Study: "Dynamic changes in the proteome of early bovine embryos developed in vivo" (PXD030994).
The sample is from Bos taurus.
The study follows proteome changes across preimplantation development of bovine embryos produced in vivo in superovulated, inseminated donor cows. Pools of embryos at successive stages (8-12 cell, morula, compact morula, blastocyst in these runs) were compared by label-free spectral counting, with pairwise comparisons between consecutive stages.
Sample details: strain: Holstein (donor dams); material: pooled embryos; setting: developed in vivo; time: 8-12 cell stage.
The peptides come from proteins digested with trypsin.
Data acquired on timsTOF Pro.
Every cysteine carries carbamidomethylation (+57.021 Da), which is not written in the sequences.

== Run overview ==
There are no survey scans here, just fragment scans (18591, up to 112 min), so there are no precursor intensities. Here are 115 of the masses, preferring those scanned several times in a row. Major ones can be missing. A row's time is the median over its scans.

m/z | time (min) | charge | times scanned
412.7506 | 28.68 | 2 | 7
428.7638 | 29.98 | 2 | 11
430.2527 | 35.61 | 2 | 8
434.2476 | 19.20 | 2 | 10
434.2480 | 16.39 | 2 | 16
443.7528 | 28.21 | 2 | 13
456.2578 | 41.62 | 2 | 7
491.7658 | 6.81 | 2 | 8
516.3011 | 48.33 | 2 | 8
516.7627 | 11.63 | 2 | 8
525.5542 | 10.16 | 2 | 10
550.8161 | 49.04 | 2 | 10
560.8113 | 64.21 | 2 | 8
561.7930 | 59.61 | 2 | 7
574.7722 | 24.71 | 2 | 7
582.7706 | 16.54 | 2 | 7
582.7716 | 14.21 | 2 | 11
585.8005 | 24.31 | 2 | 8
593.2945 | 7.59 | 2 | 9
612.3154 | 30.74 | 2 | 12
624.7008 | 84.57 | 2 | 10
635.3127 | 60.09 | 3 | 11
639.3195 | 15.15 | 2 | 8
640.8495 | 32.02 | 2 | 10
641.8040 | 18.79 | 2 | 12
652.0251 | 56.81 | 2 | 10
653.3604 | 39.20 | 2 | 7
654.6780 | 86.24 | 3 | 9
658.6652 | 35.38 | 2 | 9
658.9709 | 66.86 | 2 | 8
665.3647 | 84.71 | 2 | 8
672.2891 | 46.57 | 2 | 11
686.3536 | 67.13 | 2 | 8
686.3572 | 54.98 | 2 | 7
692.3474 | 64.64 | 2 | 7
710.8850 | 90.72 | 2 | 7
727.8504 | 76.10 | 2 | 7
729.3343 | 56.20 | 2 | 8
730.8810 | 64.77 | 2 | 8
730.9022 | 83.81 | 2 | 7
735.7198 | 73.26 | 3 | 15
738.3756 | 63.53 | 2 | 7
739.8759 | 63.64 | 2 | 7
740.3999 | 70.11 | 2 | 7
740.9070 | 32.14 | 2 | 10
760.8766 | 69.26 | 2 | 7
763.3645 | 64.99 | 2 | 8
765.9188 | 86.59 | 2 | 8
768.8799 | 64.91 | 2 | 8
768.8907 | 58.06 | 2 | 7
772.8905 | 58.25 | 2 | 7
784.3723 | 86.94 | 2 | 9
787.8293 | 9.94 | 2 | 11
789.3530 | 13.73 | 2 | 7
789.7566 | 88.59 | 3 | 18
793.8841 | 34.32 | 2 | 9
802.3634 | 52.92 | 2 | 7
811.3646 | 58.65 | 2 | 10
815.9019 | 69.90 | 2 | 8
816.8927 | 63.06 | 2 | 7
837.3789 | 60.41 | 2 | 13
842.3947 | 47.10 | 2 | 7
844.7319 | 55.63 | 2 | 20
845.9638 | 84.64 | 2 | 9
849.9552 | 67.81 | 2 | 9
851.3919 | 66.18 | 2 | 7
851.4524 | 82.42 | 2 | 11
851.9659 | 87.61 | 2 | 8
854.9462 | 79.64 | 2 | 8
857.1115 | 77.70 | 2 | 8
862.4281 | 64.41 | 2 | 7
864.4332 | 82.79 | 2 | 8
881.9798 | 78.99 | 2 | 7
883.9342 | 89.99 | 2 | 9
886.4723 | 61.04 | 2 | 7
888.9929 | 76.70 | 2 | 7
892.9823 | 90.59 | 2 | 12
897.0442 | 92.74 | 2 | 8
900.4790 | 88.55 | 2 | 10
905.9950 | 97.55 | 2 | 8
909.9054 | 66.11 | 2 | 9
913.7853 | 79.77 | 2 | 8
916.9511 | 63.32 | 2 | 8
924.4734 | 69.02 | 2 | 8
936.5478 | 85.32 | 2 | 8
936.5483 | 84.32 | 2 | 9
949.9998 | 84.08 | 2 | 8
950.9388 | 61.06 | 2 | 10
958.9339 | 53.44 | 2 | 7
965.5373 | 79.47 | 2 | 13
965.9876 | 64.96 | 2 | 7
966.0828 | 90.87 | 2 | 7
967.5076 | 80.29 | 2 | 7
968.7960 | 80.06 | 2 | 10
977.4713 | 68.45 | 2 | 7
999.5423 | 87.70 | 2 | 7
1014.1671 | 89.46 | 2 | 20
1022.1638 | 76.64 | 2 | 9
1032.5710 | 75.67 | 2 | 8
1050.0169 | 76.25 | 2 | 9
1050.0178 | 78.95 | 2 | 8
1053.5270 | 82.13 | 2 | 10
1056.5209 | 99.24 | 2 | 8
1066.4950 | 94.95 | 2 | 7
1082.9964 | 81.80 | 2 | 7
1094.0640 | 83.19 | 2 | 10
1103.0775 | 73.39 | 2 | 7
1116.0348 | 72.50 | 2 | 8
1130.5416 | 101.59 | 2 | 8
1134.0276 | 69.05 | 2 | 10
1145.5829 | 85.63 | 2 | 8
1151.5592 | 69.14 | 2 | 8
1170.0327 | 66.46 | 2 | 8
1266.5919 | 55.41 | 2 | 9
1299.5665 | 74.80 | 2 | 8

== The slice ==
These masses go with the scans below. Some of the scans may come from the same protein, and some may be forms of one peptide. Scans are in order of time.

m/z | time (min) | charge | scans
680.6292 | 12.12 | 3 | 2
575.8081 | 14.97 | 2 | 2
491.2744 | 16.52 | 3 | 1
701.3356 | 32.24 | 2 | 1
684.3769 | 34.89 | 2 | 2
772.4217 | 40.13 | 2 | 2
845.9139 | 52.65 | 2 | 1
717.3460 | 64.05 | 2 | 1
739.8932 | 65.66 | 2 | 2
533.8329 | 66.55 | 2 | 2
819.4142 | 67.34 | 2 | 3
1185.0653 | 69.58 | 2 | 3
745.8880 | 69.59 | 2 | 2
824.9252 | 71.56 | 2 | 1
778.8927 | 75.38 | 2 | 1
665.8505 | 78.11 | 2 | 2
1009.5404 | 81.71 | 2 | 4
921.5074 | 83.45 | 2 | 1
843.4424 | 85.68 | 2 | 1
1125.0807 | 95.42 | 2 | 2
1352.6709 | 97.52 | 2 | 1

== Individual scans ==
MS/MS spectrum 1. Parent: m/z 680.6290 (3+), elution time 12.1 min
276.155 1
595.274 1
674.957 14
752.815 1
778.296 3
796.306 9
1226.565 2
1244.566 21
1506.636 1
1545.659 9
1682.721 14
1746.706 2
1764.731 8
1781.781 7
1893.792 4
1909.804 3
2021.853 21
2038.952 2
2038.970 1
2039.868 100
Putative peptide: EEVHGEDPVNRDEEEEK
Conf.: firm
Assignments: 276.155 y2, 778.296 y6, 1244.566 y10, 1545.659 y13, 1682.721 y14, 1781.781 y15, 796.306 b7, 1506.636 b13, 1764.731 b15, 1226.565 y10-H2O, 1746.706 b15-H2O, 674.957 precursor-NH3+++, 2039.868 precursor

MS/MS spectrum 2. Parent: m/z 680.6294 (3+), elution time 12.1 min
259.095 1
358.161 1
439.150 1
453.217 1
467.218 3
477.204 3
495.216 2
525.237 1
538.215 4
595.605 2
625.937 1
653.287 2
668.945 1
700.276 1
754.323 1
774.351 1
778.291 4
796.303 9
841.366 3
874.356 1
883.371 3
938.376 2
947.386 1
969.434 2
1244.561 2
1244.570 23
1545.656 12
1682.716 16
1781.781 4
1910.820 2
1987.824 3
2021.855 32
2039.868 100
The same precursor as scan 1 and at about the same time. Recurring here: that scan's b7, y10, y13, y14 and y15.
Putative peptide: EEVHGEDPVNRDEEEEK
Conf.: good
Assignments: 1244.570 y10, 1545.656 y13, 1682.716 y14, 1781.781 y15, 1910.820 y16, 358.161 b3, 495.216 b4, 796.303 b7, 947.386 b16++, 477.204 b4-H2O, 778.291 b7-H2O, 1244.561 b11-H2O, 874.356 b15-NH3++, 938.376 b16-H2O++, 2039.868 precursor

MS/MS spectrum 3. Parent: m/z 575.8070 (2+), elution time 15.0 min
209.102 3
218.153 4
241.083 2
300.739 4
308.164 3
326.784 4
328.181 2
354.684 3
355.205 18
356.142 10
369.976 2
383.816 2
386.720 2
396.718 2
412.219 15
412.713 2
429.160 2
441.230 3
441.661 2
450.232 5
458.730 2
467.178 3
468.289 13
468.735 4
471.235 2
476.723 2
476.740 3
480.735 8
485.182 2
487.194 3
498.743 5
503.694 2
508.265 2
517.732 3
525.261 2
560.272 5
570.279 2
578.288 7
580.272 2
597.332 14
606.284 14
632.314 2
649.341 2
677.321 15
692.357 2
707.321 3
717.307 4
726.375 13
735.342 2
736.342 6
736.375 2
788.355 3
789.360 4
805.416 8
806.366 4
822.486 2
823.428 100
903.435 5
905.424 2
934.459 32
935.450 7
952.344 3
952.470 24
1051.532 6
Putative peptide: VVEPEEIHAK
Conf.: firm
Assignments: 218.153 y2, 355.205 y3, 468.289 y4, 597.332 y5, 726.375 y6, 823.428 y7, 412.219 y7++, 952.470 y8, 476.740 y8++, 1051.532 y9, 328.181 b3, 354.684 y6-H2O++, 805.416 y7-H2O, 934.459 y8-H2O, 935.450 y8-NH3, 209.102 int. HA, 356.142 int. EPE, 485.182 int. EPEE, 606.284 int. PEEIH, 677.321 int. PEEIHA

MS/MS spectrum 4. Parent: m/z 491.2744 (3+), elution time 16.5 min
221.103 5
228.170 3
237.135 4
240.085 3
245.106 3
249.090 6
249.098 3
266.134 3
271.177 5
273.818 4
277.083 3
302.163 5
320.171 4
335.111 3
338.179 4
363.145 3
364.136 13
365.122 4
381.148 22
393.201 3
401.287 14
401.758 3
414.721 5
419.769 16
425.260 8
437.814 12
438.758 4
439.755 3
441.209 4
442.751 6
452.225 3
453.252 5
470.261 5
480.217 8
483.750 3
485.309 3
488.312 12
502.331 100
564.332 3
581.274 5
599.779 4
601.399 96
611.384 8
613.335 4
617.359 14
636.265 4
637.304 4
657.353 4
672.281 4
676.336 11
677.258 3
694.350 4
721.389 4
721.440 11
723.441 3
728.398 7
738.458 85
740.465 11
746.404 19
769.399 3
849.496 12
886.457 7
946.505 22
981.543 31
Putative peptide: no confident match
A peptide near this m/z would explain some peaks: DQHVTIIR/2 at m/z 491.28, with 401.287 y3, 480.217 b4, 502.331 y4, 601.399 y5, 694.350 b6, 738.458 y6

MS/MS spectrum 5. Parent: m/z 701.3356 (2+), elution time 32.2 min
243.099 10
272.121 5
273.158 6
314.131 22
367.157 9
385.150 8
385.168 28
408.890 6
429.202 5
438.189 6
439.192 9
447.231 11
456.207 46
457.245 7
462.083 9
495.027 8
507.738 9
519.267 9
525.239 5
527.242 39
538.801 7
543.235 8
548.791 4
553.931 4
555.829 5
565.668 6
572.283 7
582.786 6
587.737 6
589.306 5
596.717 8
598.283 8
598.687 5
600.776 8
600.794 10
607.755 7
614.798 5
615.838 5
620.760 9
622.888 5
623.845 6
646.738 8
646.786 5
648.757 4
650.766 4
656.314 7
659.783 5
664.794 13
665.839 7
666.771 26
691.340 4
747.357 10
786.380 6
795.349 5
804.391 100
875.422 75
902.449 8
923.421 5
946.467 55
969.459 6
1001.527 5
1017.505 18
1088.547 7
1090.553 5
Putative peptide: (ac)-AEAAAAAGGTAAGAGSR
Conf.: firm
Assignments: 447.231 y5, 589.306 y7, 804.391 y10, 875.422 y11, 946.467 y12, 1017.505 y13, 1088.547 y14, 243.099 b2, 314.131 b3, 385.168 b4, 456.207 b5, 527.242 b6, 598.283 b7, 572.283 y7-NH3, 786.380 y10-H2O, 367.157 b4-H2O, 795.349 b10-H2O, 272.121 int. EAA

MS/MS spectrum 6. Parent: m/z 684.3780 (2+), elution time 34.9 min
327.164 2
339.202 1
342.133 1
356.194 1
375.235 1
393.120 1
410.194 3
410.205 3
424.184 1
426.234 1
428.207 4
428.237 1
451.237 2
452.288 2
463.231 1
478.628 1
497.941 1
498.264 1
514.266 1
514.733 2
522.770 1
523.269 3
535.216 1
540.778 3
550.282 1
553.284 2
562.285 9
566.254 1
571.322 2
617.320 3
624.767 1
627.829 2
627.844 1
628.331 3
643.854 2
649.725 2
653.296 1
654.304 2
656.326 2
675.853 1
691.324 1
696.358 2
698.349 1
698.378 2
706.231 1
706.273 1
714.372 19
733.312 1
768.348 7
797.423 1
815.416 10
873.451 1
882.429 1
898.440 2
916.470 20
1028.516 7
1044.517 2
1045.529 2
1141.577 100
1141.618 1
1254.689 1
Putative peptide: LLPQTTPENINK
Conf.: firm
Assignments: 617.320 y5, 714.372 y6, 815.416 y7, 916.470 y8, 1044.517 y9, 522.770 y9++, 1141.577 y10, 1254.689 y11, 627.844 y11++, 452.288 b4, 696.358 y6-H2O, 797.423 y7-H2O, 898.440 y8-H2O, 514.266 y9-NH3++, 562.285 y10-H2O++, 675.853 precursor-NH3++, 327.164 int. PQT, 339.202 int. LPQ, 654.304 int. PQTTPE, 1045.529 y9 isotope

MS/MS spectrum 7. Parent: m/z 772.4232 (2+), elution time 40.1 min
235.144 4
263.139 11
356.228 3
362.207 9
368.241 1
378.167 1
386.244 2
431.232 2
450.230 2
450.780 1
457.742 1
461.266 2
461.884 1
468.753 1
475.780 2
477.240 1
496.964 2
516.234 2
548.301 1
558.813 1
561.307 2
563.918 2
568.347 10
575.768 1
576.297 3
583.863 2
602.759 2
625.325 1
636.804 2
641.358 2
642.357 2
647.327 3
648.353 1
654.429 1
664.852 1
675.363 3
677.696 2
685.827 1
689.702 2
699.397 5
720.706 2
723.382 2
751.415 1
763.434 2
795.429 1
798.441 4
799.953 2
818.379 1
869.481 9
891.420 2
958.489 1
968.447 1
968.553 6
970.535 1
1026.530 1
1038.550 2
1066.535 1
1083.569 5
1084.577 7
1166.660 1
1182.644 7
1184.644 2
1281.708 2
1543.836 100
Putative peptide: VYVVDVATEPRAPK
Conf.: firm
Assignments: 568.347 y5, 798.441 y7, 869.481 y8, 968.553 y9, 1083.569 y10, 1182.644 y11, 1281.708 y12, 641.358 y12++, 263.139 b2, 362.207 b3, 461.266 b4, 576.297 b5, 675.363 b6, 475.780 y9-H2O++, 1066.535 y10-NH3, 958.489 b9-H2O, 235.144 a2, 548.301 a5, 763.434 precursor-H2O++, 1543.836 precursor

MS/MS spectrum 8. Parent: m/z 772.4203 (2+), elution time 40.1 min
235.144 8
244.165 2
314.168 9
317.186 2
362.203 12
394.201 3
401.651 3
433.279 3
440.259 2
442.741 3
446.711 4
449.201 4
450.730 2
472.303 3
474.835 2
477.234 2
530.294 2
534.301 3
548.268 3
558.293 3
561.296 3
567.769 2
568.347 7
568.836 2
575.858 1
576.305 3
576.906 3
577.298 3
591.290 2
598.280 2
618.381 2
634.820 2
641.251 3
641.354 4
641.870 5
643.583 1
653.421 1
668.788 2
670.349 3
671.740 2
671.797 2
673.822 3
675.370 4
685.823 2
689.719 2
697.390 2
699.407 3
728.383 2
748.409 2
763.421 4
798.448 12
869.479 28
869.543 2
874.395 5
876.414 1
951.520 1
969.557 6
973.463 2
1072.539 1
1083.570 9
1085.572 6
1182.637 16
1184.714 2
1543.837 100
Same precursor as scan 7 and at about the same time. The peaks in common include that scan's b5, b6, y5, y7, y8, y10, y11 and y12++.
Putative peptide: VYVVDVATEPRAPK
Conf.: firm
Assignments: 244.165 y2, 568.347 y5, 697.390 y6, 798.448 y7, 869.479 y8, 1083.570 y10, 1182.637 y11, 641.354 y12++, 362.203 b3, 576.305 b5, 675.370 b6, 951.520 y9-NH3, 558.293 b5-H2O, 728.383 b7-H2O, 235.144 a2, 763.421 precursor-H2O++, 1543.837 precursor, 314.168 int. VVD, 477.234 int. YVVD

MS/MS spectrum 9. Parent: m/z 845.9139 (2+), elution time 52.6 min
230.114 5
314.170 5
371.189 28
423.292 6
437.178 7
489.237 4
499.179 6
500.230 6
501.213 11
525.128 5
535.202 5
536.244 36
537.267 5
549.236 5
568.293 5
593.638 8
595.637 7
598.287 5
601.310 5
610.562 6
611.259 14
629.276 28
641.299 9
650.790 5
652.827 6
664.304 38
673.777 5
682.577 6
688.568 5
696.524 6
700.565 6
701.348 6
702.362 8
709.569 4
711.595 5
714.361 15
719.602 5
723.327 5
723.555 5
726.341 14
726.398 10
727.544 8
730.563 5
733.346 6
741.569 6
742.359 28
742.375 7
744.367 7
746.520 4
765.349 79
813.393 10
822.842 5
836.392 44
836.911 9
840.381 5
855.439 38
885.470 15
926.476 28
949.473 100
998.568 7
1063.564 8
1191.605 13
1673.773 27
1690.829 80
Putative peptide: LQEEEILATQVDM(ox)R
Conf.: firm
Assignments: 437.178 y3, 536.244 y4, 664.304 y5, 765.349 y6, 836.392 y7, 949.473 y8, 1191.605 y10, 371.189 b3, 500.230 b4, 629.276 b5, 742.359 b6, 855.439 b7, 926.476 b8, 701.348 y6-CH4SO, 885.470 y8-CH4SO, 611.259 b5-H2O, 714.361 a6, 836.911 precursor-H2O++, 1690.829 precursor, 501.213 int. EEEI

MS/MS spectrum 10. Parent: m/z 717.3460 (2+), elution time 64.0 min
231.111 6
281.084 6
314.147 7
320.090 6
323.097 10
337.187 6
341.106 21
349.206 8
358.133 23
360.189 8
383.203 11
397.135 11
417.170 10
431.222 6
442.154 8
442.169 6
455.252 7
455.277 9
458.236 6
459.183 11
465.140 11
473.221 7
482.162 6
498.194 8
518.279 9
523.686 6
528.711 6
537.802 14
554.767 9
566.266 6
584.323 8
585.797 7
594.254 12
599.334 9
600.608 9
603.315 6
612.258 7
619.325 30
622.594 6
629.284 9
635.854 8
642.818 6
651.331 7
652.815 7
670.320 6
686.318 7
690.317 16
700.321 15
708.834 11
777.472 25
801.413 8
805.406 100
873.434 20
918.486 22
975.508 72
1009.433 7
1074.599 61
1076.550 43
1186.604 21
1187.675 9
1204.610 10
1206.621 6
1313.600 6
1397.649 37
Putative peptide: DNQTGLWTELEK
Conf.: firm
Assignments: 518.279 y4, 619.325 y5, 805.406 y6, 918.486 y7, 975.508 y8, 1076.550 y9, 1204.610 y10, 358.133 b3, 459.183 b4, 629.284 b6, 1186.604 y10-H2O, 341.106 b3-NH3, 442.154 b4-NH3, 498.194 b5-H2O, 612.258 b6-NH3, 708.834 precursor-NH3++, 458.236 int. TGLW, 473.221 int. TELE
Likely co-fragmented peptide: VM(ox)LPESSLLVTTK/2 at m/z 717.40, with 349.206 y3, 360.189 b3, 873.434 b8, 1074.599 y10, 1187.675 y11

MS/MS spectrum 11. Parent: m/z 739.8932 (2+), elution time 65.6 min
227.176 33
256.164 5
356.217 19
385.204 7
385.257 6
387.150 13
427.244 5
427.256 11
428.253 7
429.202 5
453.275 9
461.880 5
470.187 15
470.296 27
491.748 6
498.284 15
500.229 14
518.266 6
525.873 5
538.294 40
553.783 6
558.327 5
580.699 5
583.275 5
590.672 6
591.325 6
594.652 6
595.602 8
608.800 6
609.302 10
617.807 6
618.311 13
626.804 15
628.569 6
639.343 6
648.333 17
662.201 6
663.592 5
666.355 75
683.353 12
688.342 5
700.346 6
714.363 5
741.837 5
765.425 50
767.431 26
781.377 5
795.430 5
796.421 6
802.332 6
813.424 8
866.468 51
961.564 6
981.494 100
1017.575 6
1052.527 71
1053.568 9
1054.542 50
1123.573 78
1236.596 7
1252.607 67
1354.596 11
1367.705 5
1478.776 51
Putative peptide: LLEAADTVQSYIR
Conf.: firm
Assignments: 538.294 y4, 666.355 y5, 765.425 y6, 866.468 y7, 981.494 y8, 1052.527 y9, 1123.573 y10, 1252.607 y11, 626.804 y11++, 683.353 y12++, 227.176 b2, 356.217 b3, 427.256 b4, 498.284 b5, 714.363 b7, 813.424 b8, 648.333 y5-H2O, 518.266 y9-NH3++, 553.783 y10-NH3++, 617.807 y11-H2O++, 618.311 y11-NH3++, 795.430 b8-H2O, 470.296 a5, 1478.776 precursor, 385.204 int. LEAA, 387.150 int. EAAD

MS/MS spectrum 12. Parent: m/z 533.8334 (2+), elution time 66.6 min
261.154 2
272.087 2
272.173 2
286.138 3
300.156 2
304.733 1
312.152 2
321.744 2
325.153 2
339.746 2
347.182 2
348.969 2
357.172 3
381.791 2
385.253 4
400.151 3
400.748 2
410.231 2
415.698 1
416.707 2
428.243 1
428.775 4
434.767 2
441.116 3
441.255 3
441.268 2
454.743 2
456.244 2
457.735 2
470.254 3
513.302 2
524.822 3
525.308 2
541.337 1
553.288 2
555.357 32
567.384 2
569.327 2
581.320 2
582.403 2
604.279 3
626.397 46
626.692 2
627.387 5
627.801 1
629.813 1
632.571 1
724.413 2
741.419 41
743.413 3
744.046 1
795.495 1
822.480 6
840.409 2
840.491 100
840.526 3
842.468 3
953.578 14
Putative peptide: LIVDAGLIPR
Conf.: firm
Assignments: 272.173 y2, 385.253 y3, 555.357 y5, 626.397 y6, 741.419 y7, 840.491 y8, 953.578 y9, 441.268 b4, 569.327 b6, 795.495 b8, 822.480 y8-H2O, 524.822 precursor-H2O++, 286.138 int. VDA, 357.172 int. DAGL

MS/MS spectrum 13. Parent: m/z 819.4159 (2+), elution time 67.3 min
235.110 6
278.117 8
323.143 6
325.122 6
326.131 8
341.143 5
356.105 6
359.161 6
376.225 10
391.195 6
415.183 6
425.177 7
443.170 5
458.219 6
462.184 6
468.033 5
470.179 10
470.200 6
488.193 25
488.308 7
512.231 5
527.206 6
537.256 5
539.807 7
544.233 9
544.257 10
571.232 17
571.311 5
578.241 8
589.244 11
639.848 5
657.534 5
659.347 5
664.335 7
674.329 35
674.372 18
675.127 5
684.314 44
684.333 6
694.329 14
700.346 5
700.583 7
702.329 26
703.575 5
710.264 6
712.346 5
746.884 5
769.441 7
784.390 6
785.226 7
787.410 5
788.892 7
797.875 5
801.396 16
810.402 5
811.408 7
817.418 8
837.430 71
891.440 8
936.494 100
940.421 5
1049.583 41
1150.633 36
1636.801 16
Putative peptide: AGTEETIVYADIDLK
Conf.: firm
Assignments: 488.308 y4, 674.372 y6, 837.430 y7, 936.494 y8, 1049.583 y9, 1150.633 y10, 359.161 b4, 488.193 b5, 589.244 b6, 702.329 b7, 801.396 b8, 746.884 y13-NH3++, 341.143 b4-H2O, 470.179 b5-H2O, 571.232 b6-H2O, 684.314 b7-H2O, 674.329 a7, 810.402 precursor-H2O++, 415.183 int. ADID

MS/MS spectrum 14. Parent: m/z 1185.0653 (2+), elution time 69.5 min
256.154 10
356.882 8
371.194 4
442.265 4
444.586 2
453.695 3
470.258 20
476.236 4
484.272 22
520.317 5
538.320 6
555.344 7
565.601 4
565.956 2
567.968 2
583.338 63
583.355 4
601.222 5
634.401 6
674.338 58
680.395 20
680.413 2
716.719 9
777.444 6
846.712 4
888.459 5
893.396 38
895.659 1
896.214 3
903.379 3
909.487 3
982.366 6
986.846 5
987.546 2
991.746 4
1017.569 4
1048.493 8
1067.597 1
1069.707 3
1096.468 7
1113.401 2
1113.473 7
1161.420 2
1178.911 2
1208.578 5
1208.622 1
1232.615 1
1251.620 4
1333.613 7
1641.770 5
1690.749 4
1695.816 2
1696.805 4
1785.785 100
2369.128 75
Putative peptide: AIVDALPPPCESACTIPTDVDK
Conf.: good
Assignments: 476.236 y4, 674.338 y6, 888.459 y8, 1048.493 y9, 470.258 b5, 583.338 b6, 680.395 b7, 777.444 b8, 1695.816 b16, 1232.615 b12-H2O, 442.265 a5, 555.344 a6, 2369.128 precursor, 1696.805 b16 isotope

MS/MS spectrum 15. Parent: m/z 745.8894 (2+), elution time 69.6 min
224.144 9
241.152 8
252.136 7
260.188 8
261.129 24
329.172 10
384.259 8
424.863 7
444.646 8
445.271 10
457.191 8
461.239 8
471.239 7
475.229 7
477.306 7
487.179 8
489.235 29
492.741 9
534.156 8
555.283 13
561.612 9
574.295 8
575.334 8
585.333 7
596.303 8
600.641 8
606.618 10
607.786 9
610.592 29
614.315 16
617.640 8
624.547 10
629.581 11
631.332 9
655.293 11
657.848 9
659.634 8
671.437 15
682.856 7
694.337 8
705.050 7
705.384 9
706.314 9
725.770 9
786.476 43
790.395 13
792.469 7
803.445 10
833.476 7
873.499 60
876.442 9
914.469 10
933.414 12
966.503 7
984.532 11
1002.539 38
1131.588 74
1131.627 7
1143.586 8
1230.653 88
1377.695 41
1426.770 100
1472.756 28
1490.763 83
Putative peptide: LM(ox)VEESDLLGQLK
Conf.: firm
Assignments: 445.271 y4, 671.437 y6, 786.476 y7, 873.499 y8, 1002.539 y9, 1131.588 y10, 1230.653 y11, 1377.695 y12, 261.129 b2, 489.235 b4, 933.414 b8, 984.532 y9-H2O, 461.239 a4, 1490.763 precursor

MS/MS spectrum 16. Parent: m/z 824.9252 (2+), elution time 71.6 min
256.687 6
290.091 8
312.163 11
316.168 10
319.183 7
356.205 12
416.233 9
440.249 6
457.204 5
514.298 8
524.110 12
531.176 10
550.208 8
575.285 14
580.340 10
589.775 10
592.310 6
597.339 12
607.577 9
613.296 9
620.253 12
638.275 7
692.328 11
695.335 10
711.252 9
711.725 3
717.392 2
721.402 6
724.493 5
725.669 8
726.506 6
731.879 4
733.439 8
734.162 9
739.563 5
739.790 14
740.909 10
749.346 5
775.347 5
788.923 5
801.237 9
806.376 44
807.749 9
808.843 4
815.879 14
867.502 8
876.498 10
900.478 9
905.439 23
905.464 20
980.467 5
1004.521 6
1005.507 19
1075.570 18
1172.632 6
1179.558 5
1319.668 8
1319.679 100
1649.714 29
Putative peptide: ESIPFAVVGSCEVVR
Conf.: good
Assignments: 806.376 y7, 905.439 y8, 1004.521 y9, 1075.570 y10, 1319.679 y12, 900.478 b9, 514.298 int. PFAVV

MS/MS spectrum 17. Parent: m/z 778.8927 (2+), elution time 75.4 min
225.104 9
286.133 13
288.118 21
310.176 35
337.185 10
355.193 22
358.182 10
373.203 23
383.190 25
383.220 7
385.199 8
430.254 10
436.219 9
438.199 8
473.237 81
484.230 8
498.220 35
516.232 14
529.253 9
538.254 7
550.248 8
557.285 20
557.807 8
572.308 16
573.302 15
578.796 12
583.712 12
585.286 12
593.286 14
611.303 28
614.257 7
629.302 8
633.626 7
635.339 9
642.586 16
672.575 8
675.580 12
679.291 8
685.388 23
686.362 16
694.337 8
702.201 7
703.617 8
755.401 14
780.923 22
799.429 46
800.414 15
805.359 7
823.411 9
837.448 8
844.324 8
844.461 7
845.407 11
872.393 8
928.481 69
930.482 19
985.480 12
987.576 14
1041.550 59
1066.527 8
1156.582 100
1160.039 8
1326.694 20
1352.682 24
Putative peptide: ETGIDLENIVYYK
Conf.: firm
Assignments: 310.176 y2, 473.237 y3, 572.308 y4, 685.388 y5, 799.429 y6, 928.481 y7, 1041.550 y8, 1156.582 y9, 578.796 y9++, 635.339 y10++, 1326.694 y11, 288.118 b3, 516.232 b5, 629.302 b6, 872.393 b8, 985.480 b9, 383.190 b4-H2O, 498.220 b5-H2O, 611.303 b6-H2O, 1066.527 b10-H2O

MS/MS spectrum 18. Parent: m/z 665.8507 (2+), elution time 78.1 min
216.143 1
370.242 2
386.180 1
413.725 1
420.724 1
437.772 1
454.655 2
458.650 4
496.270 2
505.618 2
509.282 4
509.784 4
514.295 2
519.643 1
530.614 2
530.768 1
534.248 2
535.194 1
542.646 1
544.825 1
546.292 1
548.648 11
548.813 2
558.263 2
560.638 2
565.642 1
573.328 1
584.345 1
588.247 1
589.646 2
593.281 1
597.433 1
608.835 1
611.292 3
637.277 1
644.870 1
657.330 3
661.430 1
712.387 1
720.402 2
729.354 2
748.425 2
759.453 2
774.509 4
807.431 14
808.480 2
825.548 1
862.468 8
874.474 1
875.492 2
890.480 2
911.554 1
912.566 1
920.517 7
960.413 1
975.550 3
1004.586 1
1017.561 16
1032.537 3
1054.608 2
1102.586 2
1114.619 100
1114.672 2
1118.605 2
Putative peptide: TDPPLSFADLVR
Conf.: firm
Assignments: 573.328 y5, 720.402 y6, 807.431 y7, 920.517 y8, 1017.561 y9, 509.282 y9++, 1114.619 y10, 611.292 b6, 370.242 y3-NH3, 548.813 y10-H2O++, 593.281 b6-H2O, 657.330 precursor-NH3++, 509.784 y9++ isotope

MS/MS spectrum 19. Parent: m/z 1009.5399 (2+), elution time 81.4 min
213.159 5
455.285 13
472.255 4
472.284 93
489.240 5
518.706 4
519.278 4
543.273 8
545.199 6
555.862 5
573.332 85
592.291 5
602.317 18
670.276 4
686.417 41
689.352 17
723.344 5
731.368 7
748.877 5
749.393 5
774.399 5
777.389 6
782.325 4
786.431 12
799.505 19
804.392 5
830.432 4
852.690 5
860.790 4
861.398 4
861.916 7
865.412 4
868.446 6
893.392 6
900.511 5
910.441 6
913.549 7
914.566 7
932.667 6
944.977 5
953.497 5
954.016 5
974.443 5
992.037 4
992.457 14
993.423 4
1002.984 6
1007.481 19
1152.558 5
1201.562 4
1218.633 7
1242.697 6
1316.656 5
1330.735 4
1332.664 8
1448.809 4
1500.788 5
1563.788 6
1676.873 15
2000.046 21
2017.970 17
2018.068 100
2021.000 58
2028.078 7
Putative peptide: LVELM(ox)SSSELNILTPSLR
Conf.: firm
Assignments: 472.284 y4, 573.332 y5, 686.417 y6, 799.505 y7, 913.549 y8, 1242.697 y11, 1563.788 y14, 1676.873 y15, 213.159 b2, 455.285 b4, 602.317 b5, 689.352 b6, 992.457 b9, 1332.664 b12, 830.432 y15-NH3++, 974.443 b9-H2O, 1201.562 b11-H2O, 2018.068 precursor

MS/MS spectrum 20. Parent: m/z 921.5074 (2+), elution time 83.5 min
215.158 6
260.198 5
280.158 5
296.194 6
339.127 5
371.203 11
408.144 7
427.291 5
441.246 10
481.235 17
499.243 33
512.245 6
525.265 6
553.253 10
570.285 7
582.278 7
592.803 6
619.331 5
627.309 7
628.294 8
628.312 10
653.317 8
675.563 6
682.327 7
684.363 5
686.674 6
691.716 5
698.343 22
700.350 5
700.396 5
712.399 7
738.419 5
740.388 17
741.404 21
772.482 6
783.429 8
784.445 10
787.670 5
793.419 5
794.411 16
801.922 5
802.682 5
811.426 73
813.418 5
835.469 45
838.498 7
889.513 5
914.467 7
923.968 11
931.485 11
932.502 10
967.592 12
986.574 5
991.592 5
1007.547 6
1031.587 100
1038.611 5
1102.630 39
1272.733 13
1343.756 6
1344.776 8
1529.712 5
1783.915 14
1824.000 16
Putative peptide: AGLQEAGLAPVPM(ox)IIFAK
Conf.: good
Assignments: 738.419 y6, 835.469 y7, 1031.587 y9, 1102.630 y10, 1272.733 y12, 1343.756 y13, 499.243 b5, 570.285 b6, 627.309 b7, 740.388 b8, 811.426 b9, 1007.547 b11, 967.592 y9-CH4SO, 481.235 b5-H2O, 553.253 b6-NH3, 793.419 b9-H2O, 712.399 a8, 783.429 a9, 889.513 precursor-CH4SO++

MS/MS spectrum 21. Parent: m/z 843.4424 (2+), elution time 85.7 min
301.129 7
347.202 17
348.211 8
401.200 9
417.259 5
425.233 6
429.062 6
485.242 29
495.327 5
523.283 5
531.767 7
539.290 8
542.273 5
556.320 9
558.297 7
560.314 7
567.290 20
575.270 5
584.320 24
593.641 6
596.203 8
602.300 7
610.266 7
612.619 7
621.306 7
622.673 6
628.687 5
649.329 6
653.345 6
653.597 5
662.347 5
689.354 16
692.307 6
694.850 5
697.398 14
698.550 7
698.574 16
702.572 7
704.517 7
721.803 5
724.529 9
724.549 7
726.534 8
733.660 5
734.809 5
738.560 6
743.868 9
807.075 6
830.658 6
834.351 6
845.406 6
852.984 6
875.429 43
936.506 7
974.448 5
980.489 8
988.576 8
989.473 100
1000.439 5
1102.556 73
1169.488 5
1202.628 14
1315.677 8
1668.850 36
Putative peptide: AIWNVINWENVTAR
Conf.: firm
Assignments: 347.202 y3, 560.314 y5, 689.354 y6, 875.429 y7, 989.473 y8, 1102.556 y9, 1315.677 y11, 485.242 b4, 584.320 b5, 697.398 b6, 649.329 y11-H2O++, 567.290 b5-NH3, 980.489 b8-NH3, 556.320 a5, 301.129 int. WN

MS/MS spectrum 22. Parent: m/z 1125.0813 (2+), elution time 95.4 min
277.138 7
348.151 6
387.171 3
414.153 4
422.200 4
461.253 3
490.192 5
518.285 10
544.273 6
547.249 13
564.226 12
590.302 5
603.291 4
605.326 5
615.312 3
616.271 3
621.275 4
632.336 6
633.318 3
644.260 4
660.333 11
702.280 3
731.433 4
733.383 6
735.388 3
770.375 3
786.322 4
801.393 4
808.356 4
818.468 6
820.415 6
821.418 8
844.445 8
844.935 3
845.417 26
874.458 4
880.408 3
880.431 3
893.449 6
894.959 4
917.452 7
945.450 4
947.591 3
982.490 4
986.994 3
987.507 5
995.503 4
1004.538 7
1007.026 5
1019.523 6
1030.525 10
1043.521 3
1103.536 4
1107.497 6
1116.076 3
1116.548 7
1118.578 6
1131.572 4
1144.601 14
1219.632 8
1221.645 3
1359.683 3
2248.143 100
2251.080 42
Putative peptide: LQFEAAWALTNIASGASELTR
Conf.: good
Assignments: 605.326 y5, 733.383 y7, 820.415 y8, 1004.538 y10, 1118.578 y11, 1219.632 y12, 660.333 b6, 917.452 b8, 1030.525 b9, 1131.572 b10, 987.507 y10-NH3, 995.503 y19-H2O++, 632.336 a6, 1116.076 precursor-H2O++

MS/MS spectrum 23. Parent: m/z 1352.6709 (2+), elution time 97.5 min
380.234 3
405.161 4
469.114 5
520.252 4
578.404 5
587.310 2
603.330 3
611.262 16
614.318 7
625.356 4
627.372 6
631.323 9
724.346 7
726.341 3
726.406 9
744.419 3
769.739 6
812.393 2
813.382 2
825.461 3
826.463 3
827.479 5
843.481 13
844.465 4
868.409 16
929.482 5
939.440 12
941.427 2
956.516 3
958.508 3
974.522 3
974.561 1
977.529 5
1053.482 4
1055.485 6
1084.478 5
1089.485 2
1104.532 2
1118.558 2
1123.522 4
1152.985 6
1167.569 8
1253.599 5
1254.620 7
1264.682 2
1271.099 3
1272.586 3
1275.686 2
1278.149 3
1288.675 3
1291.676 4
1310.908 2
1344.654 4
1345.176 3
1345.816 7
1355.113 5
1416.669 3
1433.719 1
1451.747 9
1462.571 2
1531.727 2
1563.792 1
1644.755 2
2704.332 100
Putative peptide: TTSDLLLVMSNLYSLNAGSLTM(ox)SEK
Conf.: firm
Assignments: 611.262 y5, 724.346 y6, 868.409 y8, 939.440 y9, 1053.482 y10, 1253.599 y12, 1416.669 y13, 405.161 b4, 631.323 b6, 744.419 b7, 843.481 b8, 974.522 b9, 1288.675 b12, 1451.747 b13, 813.382 y15-H2O++, 726.406 b7-H2O, 825.461 b8-H2O, 956.516 b9-H2O, 1433.719 b13-H2O, 603.330 a6, 2704.332 precursor

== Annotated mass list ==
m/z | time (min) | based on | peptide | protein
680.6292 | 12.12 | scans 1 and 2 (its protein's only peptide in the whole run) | EEVHGEDPVNRDEEEEK | GAGE domain-containing protein (A0A3Q1LUN0) (rests on one peptide)
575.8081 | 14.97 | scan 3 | VVEPEEIHAK | SELENBP1
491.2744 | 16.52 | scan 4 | unassigned | -
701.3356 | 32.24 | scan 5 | (ac)-AEAAAAAGGTAAGAGSR | AGPS
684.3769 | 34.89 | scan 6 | LLPQTTPENINK | MICAL2
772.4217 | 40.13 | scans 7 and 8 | VYVVDVATEPRAPK | SELENBP1
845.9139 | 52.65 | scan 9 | LQEEEILATQVDM(ox)R | CCDC50
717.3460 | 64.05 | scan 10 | DNQTGLWTELEK | GLMN
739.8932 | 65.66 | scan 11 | LLEAADTVQSYIR | PIWIL3
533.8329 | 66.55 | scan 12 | LIVDAGLIPR | KPNA7
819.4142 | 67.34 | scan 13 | AGTEETIVYADIDLK | NIT2
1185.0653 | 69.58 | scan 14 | AIVDALPPPCESACTIPTDVDK | PPA1
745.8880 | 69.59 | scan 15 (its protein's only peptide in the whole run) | LM(ox)VEESDLLGQLK | TUBGCP4 (rests on one peptide)
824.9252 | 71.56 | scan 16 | ESIPFAVVGSCEVVR | SEPTIN1
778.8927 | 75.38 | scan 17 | ETGIDLENIVYYK | MICAL2
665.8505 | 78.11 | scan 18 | TDPPLSFADLVR | PIWIL3
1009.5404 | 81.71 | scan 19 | LVELM(ox)SSSELNILTPSLR | KPNA7
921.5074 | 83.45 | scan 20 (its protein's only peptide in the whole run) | AGLQEAGLAPVPM(ox)IIFAK | UROD (rests on one peptide)
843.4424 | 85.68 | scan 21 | AIWNVINWENVTAR | SOD2
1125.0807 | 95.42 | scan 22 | LQFEAAWALTNIASGASELTR | KPNA7
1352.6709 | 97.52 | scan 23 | TTSDLLLVMSNLYSLNAGSLTM(ox)SEK | UGP2

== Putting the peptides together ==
- Scans 3, 7 and 8: 2 peptides of Methanethiol oxidase (SELENBP1, Q2KJ32). These scans cover residues 104-117 and 121-130 of its 472 residues.
- Scans 6 and 17: 2 peptides of [F-actin]-monooxygenase MICAL2 (MICAL2, F1MF74). These scans cover residues 281-293 and 447-458 of its 1865 residues.
- Scans 11 and 18: 2 peptides of PIWIL3 (PIWIL3, E1B838). These scans cover residues 38-49 and 557-569 of its 890 residues.
- Scans 12, 19 and 22: 3 peptides of Importin subunit alpha-8 (KPNA7, C1JZ66). These scans cover residues 105-114, 127-147 and 285-302 of its 522 residues.